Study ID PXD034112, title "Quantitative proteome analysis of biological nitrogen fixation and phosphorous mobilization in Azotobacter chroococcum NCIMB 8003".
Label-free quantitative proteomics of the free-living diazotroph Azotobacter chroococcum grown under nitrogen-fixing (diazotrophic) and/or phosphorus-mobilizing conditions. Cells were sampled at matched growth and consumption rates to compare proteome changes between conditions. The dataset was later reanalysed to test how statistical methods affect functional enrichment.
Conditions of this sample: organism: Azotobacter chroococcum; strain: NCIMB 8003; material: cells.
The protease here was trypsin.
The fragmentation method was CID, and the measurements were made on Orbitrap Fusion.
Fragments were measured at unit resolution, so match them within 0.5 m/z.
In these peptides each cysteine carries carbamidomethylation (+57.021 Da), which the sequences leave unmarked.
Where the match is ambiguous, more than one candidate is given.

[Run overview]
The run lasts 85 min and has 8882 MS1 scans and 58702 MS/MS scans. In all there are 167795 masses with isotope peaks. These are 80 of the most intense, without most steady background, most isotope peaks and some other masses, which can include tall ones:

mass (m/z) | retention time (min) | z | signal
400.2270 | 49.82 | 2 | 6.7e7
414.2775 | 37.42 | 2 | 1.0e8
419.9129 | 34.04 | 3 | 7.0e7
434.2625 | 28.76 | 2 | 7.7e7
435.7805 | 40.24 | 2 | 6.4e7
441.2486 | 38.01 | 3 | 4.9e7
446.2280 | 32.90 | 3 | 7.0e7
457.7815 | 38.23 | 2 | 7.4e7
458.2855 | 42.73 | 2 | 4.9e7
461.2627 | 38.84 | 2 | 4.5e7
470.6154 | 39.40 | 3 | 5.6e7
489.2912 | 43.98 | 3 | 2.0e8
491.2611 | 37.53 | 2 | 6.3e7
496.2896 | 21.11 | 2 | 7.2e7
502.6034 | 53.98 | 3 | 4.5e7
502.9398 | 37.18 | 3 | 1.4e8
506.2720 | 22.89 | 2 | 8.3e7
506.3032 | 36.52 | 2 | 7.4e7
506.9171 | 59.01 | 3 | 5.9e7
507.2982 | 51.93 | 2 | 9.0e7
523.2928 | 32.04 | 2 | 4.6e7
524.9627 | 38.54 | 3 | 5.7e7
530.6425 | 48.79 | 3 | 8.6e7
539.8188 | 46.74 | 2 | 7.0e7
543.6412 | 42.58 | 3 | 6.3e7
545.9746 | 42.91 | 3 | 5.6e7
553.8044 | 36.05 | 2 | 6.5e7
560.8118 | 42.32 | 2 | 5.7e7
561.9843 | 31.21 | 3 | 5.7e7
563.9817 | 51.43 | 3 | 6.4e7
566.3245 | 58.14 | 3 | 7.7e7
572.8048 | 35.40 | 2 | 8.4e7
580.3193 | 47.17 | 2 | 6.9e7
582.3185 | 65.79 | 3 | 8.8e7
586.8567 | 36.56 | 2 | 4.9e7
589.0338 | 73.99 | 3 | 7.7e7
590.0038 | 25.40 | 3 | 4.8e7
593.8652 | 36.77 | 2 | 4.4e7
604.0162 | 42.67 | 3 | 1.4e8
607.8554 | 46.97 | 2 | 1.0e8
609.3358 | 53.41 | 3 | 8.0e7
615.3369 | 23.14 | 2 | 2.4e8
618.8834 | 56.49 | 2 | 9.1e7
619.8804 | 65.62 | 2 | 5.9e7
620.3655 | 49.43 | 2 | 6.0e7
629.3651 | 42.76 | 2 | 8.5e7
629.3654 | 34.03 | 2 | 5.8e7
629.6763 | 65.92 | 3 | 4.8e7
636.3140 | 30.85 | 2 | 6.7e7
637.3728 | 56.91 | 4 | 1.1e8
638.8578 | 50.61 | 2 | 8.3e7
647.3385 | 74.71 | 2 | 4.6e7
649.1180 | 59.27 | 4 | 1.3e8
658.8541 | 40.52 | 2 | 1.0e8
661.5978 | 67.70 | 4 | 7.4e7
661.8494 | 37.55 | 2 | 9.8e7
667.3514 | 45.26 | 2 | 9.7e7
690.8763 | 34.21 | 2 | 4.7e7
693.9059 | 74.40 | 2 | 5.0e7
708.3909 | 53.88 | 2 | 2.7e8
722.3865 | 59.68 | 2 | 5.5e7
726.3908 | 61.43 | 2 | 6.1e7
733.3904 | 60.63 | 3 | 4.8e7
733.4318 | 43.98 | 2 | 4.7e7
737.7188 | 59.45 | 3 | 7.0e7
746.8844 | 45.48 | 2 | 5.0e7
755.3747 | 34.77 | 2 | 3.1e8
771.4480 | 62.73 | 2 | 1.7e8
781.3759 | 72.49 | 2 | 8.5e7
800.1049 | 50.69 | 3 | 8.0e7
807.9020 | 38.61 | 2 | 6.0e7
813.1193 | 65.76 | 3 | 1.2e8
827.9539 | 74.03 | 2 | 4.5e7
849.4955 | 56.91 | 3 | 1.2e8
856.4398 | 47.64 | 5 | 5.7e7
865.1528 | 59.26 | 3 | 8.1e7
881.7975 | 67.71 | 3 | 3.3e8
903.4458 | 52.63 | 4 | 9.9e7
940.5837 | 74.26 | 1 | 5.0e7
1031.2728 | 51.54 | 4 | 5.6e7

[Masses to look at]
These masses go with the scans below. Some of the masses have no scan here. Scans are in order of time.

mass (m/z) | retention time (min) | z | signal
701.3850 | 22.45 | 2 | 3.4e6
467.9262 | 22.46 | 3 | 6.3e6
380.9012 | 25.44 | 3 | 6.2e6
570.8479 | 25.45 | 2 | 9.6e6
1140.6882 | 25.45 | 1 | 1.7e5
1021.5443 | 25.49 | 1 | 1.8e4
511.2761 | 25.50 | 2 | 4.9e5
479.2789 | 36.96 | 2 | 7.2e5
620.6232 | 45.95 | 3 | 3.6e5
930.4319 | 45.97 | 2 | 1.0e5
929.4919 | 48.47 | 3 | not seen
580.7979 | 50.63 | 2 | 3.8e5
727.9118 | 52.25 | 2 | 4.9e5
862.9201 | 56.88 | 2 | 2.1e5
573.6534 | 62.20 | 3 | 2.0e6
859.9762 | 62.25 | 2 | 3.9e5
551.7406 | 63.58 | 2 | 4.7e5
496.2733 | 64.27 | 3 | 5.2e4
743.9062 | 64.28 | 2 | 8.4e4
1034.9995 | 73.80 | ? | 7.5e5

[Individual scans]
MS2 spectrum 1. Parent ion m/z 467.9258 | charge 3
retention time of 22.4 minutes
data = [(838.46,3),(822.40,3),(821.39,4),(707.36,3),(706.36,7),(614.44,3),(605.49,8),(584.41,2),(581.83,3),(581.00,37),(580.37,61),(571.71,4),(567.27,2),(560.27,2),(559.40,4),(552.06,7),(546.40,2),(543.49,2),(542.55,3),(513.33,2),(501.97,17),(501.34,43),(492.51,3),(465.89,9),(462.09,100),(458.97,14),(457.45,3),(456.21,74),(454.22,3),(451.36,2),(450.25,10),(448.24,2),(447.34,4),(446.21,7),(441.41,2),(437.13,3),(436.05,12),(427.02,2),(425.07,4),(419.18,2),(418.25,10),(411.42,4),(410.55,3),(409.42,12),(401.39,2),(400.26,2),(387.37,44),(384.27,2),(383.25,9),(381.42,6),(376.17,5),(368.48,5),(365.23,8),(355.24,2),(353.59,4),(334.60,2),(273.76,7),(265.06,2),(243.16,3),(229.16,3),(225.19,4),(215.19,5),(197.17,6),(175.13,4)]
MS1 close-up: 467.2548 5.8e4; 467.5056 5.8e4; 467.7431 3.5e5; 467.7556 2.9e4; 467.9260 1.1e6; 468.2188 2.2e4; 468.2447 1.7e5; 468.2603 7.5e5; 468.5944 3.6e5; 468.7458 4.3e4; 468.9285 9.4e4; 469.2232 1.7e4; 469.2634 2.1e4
Fragment matches:
m/z 175.13: y_1
m/z 418.25: y_3
m/z 546.40: y_4
m/z 409.42: y_6++
m/z 465.89: y_7++
m/z 501.34: y_8++
m/z 580.37: y_10++
m/z 387.37: y_10+++
m/z 243.16: b_2
m/z 614.44: b_11++
m/z 225.19: b_2-H2O
m/z 383.25: b_4-H2O
m/z 454.22: b_5-H2O
m/z 215.19: a_2
m/z 462.09: precursor-H2O+++
m/z 384.27: b_4-H2O iso1
m/z 419.18: y_3 iso1
Interpretation: EIGTALRDKNER
Confidence: 99%

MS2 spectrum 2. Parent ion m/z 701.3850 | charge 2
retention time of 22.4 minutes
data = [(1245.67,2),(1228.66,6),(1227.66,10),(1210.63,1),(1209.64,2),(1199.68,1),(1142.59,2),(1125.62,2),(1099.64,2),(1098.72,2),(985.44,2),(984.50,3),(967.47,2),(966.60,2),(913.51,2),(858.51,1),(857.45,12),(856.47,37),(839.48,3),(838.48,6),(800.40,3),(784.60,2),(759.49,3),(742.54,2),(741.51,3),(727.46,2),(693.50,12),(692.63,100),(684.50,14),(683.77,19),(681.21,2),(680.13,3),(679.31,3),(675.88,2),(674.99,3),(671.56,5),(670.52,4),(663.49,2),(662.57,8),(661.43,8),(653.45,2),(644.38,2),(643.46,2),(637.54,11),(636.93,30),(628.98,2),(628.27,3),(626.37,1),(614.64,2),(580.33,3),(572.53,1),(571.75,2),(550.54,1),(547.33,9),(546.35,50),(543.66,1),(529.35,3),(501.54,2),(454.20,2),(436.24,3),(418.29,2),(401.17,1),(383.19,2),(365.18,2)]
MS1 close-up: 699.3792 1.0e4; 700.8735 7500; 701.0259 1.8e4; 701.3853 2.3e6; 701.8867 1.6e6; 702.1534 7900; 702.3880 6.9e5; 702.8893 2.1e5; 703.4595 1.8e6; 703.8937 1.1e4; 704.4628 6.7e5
Same neutral mass as scan 1, at another charge and at about the same time. Shared peaks include that scan's y_3, y_4 and y_10++.
Fragment matches:
m/z 418.29: y_3
m/z 546.35: y_4
m/z 661.43: y_5
m/z 580.33: y_10++
m/z 636.93: y_11++
m/z 741.51: b_7
m/z 856.47: b_8
m/z 1227.66: b_11
m/z 529.35: y_4-NH3
m/z 643.46: y_5-H2O
m/z 800.40: y_6-NH3
m/z 1142.59: y_10-NH3
m/z 383.19: b_4-H2O
m/z 838.48: b_8-H2O
m/z 1209.64: b_11-H2O
m/z 692.63: precursor-H2O++
m/z 547.33: y_4 iso1
m/z 742.54: b_7 iso1
m/z 857.45: b_8 iso1
m/z 1228.66: b_11 iso1
Interpretation: EIGTALRDKNER
Confidence: 99%

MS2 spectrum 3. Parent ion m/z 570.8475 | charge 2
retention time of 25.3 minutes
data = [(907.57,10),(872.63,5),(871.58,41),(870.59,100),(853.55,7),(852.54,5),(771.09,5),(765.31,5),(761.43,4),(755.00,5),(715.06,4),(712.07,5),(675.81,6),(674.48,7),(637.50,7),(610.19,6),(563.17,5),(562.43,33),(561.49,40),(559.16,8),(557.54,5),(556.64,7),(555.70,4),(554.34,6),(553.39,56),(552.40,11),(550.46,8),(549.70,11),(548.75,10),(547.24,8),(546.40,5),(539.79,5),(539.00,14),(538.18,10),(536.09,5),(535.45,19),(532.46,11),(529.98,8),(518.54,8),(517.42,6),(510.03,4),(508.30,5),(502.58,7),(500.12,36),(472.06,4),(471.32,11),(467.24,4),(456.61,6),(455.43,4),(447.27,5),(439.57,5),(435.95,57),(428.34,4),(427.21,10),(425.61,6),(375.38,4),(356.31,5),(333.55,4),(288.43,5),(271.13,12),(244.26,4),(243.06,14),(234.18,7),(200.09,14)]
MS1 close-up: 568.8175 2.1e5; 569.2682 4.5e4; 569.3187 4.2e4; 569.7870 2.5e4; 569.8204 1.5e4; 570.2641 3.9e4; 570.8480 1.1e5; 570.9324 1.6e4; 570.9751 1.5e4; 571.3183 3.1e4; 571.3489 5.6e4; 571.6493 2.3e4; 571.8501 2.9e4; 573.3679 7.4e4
Fragment matches:
m/z 234.18: y_2
m/z 447.27: y_4
m/z 546.40: y_5
m/z 674.48: y_6
m/z 870.59: y_8
m/z 435.95: y_8++
m/z 471.32: y_9++
m/z 500.12: y_10++
m/z 535.45: y_11++
m/z 200.09: b_3
m/z 271.13: b_4
m/z 467.24: b_6
m/z 907.57: b_10
m/z 852.54: y_8-H2O
m/z 853.55: y_8-NH3
m/z 243.06: a_4
m/z 561.49: precursor-H2O++
m/z 871.58: y_8 iso1
Interpretation: AAGAPVKVNVSK
Confidence: 99%

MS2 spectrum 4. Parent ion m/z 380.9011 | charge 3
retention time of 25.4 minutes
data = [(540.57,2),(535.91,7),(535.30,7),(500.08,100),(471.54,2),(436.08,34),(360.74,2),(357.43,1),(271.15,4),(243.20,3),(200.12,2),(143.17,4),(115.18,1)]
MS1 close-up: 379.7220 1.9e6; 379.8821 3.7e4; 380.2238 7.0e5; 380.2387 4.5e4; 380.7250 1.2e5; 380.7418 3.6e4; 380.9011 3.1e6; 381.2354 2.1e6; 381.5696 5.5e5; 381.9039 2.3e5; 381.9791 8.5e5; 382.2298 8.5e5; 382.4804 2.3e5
The same neutral mass as scan 3, in a different charge state and at about the same time. Shared peaks include scan 3's b_3, b_4, y_8++, y_9++, y_10++ and y_11++.
Fragment matches:
m/z 436.08: y_8++
m/z 471.54: y_9++
m/z 500.08: y_10++
m/z 535.30: y_11++
m/z 143.17: b_2
m/z 200.12: b_3
m/z 271.15: b_4
m/z 243.20: a_4
Interpretation: AAGAPVKVNVSK
Confidence: 90%

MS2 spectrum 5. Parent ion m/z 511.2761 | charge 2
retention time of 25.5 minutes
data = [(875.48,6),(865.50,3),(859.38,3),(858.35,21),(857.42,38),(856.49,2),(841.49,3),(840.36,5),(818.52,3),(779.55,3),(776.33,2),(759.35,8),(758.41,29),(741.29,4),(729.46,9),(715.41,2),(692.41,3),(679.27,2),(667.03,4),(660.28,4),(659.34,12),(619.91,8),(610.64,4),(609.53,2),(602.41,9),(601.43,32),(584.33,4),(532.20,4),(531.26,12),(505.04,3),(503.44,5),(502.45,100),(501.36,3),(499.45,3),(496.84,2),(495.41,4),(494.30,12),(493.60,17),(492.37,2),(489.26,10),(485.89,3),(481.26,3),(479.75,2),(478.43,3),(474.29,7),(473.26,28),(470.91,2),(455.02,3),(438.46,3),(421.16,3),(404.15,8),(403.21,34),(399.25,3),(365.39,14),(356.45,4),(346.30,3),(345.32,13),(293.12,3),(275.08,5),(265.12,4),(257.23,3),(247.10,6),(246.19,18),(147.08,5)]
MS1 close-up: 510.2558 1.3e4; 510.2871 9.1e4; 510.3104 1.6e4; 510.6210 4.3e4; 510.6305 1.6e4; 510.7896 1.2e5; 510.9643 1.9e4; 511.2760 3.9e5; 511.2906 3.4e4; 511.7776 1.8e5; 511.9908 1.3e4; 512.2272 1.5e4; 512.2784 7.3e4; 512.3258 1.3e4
Fragment matches:
m/z 147.08: y_1
m/z 246.19: y_2
m/z 345.32: y_3
m/z 473.26: y_4
m/z 601.43: y_5
m/z 729.46: y_6
m/z 365.39: y_6++
m/z 293.12: b_2
m/z 421.16: b_3
m/z 776.33: b_6
m/z 584.33: y_5-NH3
m/z 275.08: b_2-H2O
m/z 403.21: b_3-H2O
m/z 531.26: b_4-H2O
m/z 659.34: b_5-H2O
m/z 758.41: b_6-H2O
m/z 857.42: b_7-H2O
m/z 265.12: a_2
m/z 502.45: precursor-H2O++
m/z 474.29: y_4 iso1
m/z 602.41: y_5 iso1
m/z 858.35: b_7-H2O iso1
Interpretation: EYQQQVVK
Confidence: 99%

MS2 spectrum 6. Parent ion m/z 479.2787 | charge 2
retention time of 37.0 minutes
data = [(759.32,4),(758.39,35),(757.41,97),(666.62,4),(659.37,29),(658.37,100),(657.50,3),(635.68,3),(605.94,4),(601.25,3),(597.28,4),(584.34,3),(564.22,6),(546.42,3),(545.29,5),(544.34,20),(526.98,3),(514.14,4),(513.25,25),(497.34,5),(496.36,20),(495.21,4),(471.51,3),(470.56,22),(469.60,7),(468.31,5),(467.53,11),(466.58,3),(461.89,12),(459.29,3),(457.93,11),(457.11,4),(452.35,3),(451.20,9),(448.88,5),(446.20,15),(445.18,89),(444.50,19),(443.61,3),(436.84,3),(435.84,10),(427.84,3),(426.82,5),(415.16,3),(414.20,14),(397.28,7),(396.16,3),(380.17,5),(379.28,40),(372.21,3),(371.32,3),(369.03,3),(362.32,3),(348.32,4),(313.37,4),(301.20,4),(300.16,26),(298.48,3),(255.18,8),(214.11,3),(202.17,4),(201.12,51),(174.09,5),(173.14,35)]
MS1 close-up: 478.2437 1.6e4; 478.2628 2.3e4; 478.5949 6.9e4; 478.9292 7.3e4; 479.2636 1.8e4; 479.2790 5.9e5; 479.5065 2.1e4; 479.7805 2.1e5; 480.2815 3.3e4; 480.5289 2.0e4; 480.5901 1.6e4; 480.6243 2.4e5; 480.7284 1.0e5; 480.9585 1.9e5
Fragment matches:
m/z 445.18: y_5
m/z 544.34: y_6
m/z 658.37: y_7
m/z 757.41: y_8
m/z 379.28: y_8++
m/z 435.84: y_9++
m/z 201.12: b_2
m/z 300.16: b_3
m/z 414.20: b_4
m/z 513.25: b_5
m/z 396.16: b_4-H2O
m/z 397.28: b_4-NH3
m/z 495.21: b_5-H2O
m/z 496.36: b_5-NH3
m/z 173.14: a_2
m/z 470.56: precursor-H2O++
m/z 415.16: b_4 iso1
m/z 446.20: y_5 iso1
m/z 497.34: b_5-NH3 iso1
m/z 514.14: b_5 iso1
m/z 545.29: y_6 iso1
m/z 659.37: y_7 iso1
m/z 758.39: y_8 iso1
Interpretation: SLVNVPGGSK
Confidence: 99%

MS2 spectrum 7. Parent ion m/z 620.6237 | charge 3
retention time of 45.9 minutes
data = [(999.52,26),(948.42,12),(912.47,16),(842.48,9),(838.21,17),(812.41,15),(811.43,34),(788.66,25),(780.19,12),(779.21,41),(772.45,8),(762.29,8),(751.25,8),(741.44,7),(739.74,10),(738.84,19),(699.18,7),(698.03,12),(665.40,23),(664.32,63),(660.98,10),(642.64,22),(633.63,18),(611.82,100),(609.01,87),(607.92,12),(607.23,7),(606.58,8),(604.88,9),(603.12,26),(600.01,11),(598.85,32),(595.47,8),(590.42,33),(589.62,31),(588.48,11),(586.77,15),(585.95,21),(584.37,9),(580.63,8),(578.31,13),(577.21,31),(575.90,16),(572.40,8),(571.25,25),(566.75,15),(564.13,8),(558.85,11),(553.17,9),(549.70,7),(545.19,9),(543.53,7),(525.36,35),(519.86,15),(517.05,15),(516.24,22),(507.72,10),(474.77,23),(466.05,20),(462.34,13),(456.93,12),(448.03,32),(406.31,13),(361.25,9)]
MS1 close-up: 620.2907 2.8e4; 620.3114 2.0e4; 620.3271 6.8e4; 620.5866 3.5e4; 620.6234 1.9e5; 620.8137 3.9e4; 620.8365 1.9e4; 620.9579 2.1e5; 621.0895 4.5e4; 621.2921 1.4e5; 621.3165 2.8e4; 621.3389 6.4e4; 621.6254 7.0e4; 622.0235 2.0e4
Fragment matches:
m/z 361.25: y_2
m/z 577.21: y_4
m/z 664.32: y_5
m/z 811.43: y_6
m/z 406.31: y_6++
m/z 912.47: y_7
m/z 456.93: y_7++
m/z 549.70: y_9++
m/z 762.29: b_6
m/z 948.42: b_8
m/z 474.77: b_8++
m/z 525.36: b_9++
m/z 598.85: b_10++
m/z 741.44: b_13-H2O++
m/z 578.31: y_4 iso1
m/z 665.40: y_5 iso1
m/z 812.41: y_6 iso1
Interpretation: NSRFEQGETFSESWR
Confidence: 99%

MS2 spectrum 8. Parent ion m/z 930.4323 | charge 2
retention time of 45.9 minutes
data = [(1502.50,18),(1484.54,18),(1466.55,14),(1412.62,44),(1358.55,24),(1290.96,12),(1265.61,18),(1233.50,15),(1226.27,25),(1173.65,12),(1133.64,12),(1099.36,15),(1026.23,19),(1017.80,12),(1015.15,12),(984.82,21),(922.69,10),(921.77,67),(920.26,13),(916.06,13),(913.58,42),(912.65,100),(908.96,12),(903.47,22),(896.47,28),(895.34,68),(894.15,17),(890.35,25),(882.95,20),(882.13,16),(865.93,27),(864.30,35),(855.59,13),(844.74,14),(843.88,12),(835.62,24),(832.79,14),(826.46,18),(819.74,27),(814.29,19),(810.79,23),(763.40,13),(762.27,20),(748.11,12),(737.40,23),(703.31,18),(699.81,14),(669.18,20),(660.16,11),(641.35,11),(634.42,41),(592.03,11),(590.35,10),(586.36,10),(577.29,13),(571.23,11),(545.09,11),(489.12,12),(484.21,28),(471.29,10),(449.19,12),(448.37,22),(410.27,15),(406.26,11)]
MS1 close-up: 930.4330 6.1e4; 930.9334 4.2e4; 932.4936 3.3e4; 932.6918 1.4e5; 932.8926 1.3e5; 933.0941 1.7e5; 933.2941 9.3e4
Same neutral mass as scan 7, in a different charge state and at about the same time. Shared peaks include that scan's b_6, y_4 and y_7.
Fragment matches:
m/z 448.37: y_3
m/z 577.29: y_4
m/z 912.65: y_7
m/z 634.42: b_5
m/z 762.27: b_6
m/z 1412.62: b_12
m/z 1265.61: b_11-H2O
m/z 921.77: precursor-H2O++
m/z 763.40: b_6 iso1
m/z 913.58: y_7 iso1
Interpretation: NSRFEQGETFSESWR
Confidence: 98%

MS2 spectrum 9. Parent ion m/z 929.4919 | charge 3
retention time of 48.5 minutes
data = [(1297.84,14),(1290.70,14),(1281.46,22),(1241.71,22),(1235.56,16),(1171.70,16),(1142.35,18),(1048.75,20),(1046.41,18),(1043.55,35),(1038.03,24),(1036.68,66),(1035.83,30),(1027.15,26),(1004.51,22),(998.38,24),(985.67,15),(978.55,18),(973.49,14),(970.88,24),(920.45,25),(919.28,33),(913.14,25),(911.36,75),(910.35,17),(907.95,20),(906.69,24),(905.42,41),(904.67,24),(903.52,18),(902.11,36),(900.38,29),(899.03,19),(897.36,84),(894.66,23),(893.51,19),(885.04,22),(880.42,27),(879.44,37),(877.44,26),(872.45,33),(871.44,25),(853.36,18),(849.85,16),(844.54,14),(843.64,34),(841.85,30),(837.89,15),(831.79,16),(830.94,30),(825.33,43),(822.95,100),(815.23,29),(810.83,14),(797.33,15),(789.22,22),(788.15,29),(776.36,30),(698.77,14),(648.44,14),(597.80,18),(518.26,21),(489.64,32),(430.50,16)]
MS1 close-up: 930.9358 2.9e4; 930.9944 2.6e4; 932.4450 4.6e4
Fragment matches:
m/z 430.50: y_4
m/z 879.44: y_8
m/z 978.55: y_9
m/z 910.35: y_18++
m/z 905.42: b_17++
m/z 998.38: b_19++
m/z 1235.56: b_23++
Interpretation: VEVHHHEVATAGQNEIGVSFNTLVAK
Confidence: 65%
Next best: something unlisted, 35%

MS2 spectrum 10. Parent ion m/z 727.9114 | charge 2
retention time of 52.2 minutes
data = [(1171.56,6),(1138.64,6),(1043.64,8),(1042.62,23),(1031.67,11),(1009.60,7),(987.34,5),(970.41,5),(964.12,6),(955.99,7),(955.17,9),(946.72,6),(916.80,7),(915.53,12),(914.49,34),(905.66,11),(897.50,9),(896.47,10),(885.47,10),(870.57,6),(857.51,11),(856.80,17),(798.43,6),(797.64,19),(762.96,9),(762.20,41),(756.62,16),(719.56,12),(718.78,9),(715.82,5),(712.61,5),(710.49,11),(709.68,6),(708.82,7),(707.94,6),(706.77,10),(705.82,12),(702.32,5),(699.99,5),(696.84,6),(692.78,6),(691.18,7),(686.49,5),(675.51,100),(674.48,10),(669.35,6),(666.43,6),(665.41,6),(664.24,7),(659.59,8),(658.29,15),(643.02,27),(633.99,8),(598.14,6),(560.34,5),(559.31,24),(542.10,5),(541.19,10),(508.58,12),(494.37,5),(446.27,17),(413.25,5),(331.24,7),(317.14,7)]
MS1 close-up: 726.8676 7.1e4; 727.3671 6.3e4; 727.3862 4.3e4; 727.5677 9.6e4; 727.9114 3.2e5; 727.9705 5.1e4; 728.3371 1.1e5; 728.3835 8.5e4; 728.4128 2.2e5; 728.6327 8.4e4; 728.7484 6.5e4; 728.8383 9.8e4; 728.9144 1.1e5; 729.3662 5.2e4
Fragment matches:
m/z 317.14: y_3
m/z 446.27: y_4
m/z 559.31: y_5
m/z 658.29: y_6
m/z 857.51: y_8
m/z 914.49: y_9
m/z 1042.62: y_10
m/z 1171.56: y_11
m/z 643.02: y_12++
m/z 413.25: b_4
m/z 541.19: b_5
m/z 896.47: b_9
m/z 1009.60: b_10
m/z 1138.64: b_11
m/z 633.99: y_12-H2O++
m/z 718.78: precursor-H2O++
m/z 542.10: b_5 iso1
m/z 560.34: y_5 iso1
m/z 915.53: y_9 iso1
m/z 1043.64: y_10 iso1
Interpretation: VALEQGQAVLEAAR
Confidence: 99%

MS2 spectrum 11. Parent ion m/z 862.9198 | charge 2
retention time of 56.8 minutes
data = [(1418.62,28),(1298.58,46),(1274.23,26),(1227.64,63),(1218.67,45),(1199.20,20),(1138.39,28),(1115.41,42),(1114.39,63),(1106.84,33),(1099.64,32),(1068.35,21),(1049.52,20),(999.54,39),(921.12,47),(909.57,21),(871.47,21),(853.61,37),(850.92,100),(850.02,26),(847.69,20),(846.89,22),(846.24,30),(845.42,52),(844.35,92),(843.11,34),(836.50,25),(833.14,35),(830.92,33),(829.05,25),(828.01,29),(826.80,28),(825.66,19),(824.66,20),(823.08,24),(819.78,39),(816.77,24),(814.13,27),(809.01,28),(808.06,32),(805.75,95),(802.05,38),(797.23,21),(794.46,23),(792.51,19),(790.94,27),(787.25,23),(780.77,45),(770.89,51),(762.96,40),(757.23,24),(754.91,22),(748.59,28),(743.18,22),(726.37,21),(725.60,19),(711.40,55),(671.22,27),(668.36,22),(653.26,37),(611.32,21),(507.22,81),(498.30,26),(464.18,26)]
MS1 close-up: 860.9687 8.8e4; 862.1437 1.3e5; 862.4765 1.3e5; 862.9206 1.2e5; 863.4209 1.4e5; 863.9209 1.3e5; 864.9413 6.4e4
Fragment matches:
m/z 507.22: y_4
m/z 711.40: y_6
m/z 871.47: y_7
m/z 999.54: y_8
m/z 1114.39: y_9
m/z 1227.64: y_10
m/z 1298.58: y_11
m/z 770.89: y_13++
m/z 498.30: b_5
m/z 611.32: b_6
m/z 726.37: b_7
m/z 1218.67: b_11
m/z 1418.62: b_13
m/z 836.50: b_8-H2O
m/z 853.61: precursor-H2O++
m/z 1115.41: y_9 iso1
Interpretation: AINQALDQCGFSLCK
Confidence: 99%

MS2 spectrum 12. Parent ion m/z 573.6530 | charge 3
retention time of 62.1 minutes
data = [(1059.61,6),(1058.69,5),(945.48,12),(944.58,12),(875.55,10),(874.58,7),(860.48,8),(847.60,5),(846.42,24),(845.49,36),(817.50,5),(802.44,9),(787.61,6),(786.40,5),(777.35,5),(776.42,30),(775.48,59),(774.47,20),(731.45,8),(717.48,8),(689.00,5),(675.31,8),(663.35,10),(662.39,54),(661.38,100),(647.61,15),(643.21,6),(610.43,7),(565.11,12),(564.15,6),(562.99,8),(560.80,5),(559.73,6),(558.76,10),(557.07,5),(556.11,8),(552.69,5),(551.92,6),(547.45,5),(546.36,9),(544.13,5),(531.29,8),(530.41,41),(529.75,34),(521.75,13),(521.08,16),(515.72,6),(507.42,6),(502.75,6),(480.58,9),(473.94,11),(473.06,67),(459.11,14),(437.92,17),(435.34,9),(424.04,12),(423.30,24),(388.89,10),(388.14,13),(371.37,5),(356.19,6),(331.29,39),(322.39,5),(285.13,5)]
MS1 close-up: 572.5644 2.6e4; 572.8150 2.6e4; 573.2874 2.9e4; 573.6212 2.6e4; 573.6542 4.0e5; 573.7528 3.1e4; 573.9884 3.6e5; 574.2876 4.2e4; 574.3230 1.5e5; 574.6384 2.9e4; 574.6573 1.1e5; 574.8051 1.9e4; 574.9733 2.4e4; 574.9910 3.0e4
Fragment matches:
m/z 435.34: y_3
m/z 661.38: y_5
m/z 331.29: y_5++
m/z 775.48: y_6
m/z 874.58: y_7
m/z 437.92: y_7++
m/z 356.19: b_4
m/z 675.31: b_7
m/z 774.47: b_8
m/z 845.49: b_9
m/z 423.30: b_9++
m/z 944.58: b_10
m/z 1058.69: b_11
m/z 529.75: b_11++
m/z 546.36: y_4-H2O
m/z 388.14: b_8++ or y_6++
m/z 473.06: b_10++ or y_8++
m/z 662.39: y_5 iso1
m/z 776.42: y_6 iso1
m/z 846.42: b_9 iso1
Interpretation: KAGVDFGVAVNPEFLR
Confidence: 99%

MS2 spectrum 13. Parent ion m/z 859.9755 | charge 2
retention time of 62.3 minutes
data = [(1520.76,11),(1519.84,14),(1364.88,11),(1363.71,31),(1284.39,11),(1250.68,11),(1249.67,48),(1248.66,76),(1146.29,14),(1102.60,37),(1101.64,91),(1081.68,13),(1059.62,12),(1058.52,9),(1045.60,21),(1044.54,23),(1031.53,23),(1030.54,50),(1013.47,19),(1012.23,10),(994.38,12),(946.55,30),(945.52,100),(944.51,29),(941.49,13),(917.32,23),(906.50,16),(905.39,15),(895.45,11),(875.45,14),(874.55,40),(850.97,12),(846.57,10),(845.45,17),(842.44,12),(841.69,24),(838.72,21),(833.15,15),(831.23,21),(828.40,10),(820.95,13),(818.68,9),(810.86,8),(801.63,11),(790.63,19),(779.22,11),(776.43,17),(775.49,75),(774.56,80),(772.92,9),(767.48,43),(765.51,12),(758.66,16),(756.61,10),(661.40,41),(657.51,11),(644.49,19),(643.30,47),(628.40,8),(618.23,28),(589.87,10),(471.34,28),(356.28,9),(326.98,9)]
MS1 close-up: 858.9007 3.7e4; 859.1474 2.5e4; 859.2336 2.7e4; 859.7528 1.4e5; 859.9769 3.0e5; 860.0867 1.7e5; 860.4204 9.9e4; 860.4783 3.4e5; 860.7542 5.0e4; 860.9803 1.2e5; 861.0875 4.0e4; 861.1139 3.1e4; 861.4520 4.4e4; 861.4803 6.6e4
The same neutral mass as scan 12, in a different charge state and at about the same time. The peaks in common include that scan's b_4, b_8, b_9, b_10, b_11, y_5 and y_7.
Fragment matches:
m/z 661.40: y_5
m/z 874.55: y_7
m/z 945.52: y_8
m/z 1044.54: y_9
m/z 1101.64: y_10
m/z 1248.66: y_11
m/z 1363.71: y_12
m/z 1519.84: y_14
m/z 356.28: b_4
m/z 471.34: b_5
m/z 618.23: b_6
m/z 774.56: b_8
m/z 845.45: b_9
m/z 944.51: b_10
m/z 1058.52: b_11
m/z 772.92: b_15++
m/z 828.40: b_9-NH3
m/z 850.97: precursor-H2O++
m/z 846.57: b_9 iso1
m/z 875.45: y_7 iso1
m/z 946.55: y_8 iso1
m/z 1102.60: y_10 iso1
m/z 1249.67: y_11 iso1
m/z 1364.88: y_12 iso1
m/z 1520.76: y_14 iso1
Interpretation: KAGVDFGVAVNPEFLR
Confidence: 99%

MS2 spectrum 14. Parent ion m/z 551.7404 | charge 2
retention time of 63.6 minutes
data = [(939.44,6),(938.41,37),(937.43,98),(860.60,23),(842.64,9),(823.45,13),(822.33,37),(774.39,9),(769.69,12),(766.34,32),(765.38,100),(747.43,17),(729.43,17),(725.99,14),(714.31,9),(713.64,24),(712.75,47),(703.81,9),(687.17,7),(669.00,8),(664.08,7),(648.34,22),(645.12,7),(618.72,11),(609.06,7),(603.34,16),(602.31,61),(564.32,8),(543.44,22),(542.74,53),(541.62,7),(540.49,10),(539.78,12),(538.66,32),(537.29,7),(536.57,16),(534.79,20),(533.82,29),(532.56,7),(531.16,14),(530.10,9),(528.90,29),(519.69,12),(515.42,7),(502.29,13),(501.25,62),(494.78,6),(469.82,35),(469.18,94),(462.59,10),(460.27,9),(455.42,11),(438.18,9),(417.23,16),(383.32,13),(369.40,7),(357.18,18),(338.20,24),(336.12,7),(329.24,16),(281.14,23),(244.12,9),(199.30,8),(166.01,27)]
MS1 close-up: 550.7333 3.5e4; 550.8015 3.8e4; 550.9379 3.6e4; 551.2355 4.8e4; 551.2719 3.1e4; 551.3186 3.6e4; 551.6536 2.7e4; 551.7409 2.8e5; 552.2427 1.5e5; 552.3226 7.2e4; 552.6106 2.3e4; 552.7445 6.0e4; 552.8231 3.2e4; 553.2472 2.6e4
Fragment matches:
m/z 166.01: y_1
m/z 281.14: y_2
m/z 338.20: y_3
m/z 501.25: y_4
m/z 774.39: y_6
m/z 329.24: b_3
m/z 602.31: b_5
m/z 765.38: b_6
m/z 383.32: b_6++
m/z 822.33: b_7
m/z 937.43: b_8
m/z 469.18: b_8++
m/z 747.43: b_6-H2O
m/z 542.74: precursor-H2O++
m/z 502.29: y_4 iso1
m/z 603.34: b_5 iso1
m/z 766.34: b_6 iso1
m/z 823.45: b_7 iso1
m/z 938.41: b_8 iso1
Interpretation: DGRSWYGDF
Confidence: 99%

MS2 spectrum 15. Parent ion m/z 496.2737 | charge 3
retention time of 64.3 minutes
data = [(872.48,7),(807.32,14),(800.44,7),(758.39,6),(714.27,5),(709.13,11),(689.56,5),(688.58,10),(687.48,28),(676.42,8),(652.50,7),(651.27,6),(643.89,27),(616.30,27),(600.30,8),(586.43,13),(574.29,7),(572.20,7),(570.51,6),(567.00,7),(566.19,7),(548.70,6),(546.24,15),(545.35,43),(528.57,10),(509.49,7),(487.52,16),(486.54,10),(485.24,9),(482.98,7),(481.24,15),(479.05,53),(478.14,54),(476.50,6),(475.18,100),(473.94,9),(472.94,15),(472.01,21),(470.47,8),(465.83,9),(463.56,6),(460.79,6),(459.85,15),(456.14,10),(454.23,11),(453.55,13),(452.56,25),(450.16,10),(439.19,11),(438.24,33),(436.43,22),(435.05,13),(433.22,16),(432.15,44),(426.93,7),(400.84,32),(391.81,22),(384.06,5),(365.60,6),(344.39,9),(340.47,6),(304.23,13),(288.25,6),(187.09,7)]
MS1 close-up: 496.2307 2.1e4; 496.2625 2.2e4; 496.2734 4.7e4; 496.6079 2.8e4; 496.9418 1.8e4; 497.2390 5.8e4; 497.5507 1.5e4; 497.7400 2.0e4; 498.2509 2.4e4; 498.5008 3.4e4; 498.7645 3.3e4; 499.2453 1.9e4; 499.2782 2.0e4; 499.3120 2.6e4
Fragment matches:
m/z 304.23: y_2
m/z 432.15: y_3
m/z 545.35: y_4
m/z 687.48: y_6
m/z 344.39: y_6++
m/z 758.39: y_7
m/z 600.30: y_11++
m/z 643.89: y_12++
m/z 288.25: b_3
m/z 800.44: b_8
m/z 400.84: b_8++
m/z 472.01: b_10++
m/z 528.57: b_11++
m/z 391.81: b_8-H2O++
m/z 436.43: y_8++ or b_9++
m/z 616.30: y_5 or b_6
m/z 433.22: y_3 iso1
m/z 546.24: y_4 iso1
m/z 688.58: y_6 iso1
Interpretation: SLSAQELAAALQER
Confidence: 99%

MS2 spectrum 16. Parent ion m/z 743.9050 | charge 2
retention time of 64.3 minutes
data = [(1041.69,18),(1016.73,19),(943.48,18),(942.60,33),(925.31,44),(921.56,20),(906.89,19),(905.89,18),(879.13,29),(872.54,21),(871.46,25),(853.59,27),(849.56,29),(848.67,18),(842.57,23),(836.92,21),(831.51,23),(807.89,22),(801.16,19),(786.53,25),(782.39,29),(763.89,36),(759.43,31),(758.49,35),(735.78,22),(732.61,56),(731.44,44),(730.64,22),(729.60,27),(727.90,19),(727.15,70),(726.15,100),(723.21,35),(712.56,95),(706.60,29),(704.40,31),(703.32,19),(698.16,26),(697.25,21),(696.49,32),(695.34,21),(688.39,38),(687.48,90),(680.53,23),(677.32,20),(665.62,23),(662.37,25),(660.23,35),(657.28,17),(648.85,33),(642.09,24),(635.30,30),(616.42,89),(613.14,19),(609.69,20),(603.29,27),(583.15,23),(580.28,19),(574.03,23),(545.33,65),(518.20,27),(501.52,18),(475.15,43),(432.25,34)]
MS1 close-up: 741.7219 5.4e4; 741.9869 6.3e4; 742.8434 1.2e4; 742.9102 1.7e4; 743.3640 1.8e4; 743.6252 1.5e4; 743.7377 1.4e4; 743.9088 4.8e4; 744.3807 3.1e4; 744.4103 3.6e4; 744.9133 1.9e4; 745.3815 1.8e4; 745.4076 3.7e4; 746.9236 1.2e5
The same neutral mass as scan 15, in a different charge state and at about the same time. Recurring here: scan 15's y_3, y_4, y_6 and y_7.
Fragment matches:
m/z 432.25: y_3
m/z 545.33: y_4
m/z 616.42: y_5
m/z 687.48: y_6
m/z 758.49: y_7
m/z 942.60: b_10
m/z 782.39: b_8-H2O
m/z 853.59: y_8-H2O or b_9-H2O
m/z 871.46: b_9 or y_8
m/z 688.39: y_6 iso1
m/z 943.48: b_10 iso1
Interpretation: SLSAQELAAALQER
Confidence: 90%

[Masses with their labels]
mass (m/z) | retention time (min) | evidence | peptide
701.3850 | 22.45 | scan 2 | EIGTALRDKNER
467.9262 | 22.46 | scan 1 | EIGTALRDKNER
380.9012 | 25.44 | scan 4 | AAGAPVKVNVSK
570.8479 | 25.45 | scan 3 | AAGAPVKVNVSK
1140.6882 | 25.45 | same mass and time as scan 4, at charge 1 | AAGAPVKVNVSK
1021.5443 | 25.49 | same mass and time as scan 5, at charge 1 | EYQQQVVK
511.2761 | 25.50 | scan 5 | EYQQQVVK
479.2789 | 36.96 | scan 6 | SLVNVPGGSK
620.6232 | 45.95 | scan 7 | NSRFEQGETFSESWR
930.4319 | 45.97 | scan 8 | NSRFEQGETFSESWR
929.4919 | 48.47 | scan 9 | VEVHHHEVATAGQNEIGVSFNTLVAK (uncertain)
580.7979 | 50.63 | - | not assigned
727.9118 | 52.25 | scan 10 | VALEQGQAVLEAAR
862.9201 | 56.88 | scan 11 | AINQALDQCGFSLCK
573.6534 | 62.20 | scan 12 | KAGVDFGVAVNPEFLR
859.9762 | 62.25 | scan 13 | KAGVDFGVAVNPEFLR
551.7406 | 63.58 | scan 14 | DGRSWYGDF
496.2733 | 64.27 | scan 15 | SLSAQELAAALQER
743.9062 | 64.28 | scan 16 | SLSAQELAAALQER
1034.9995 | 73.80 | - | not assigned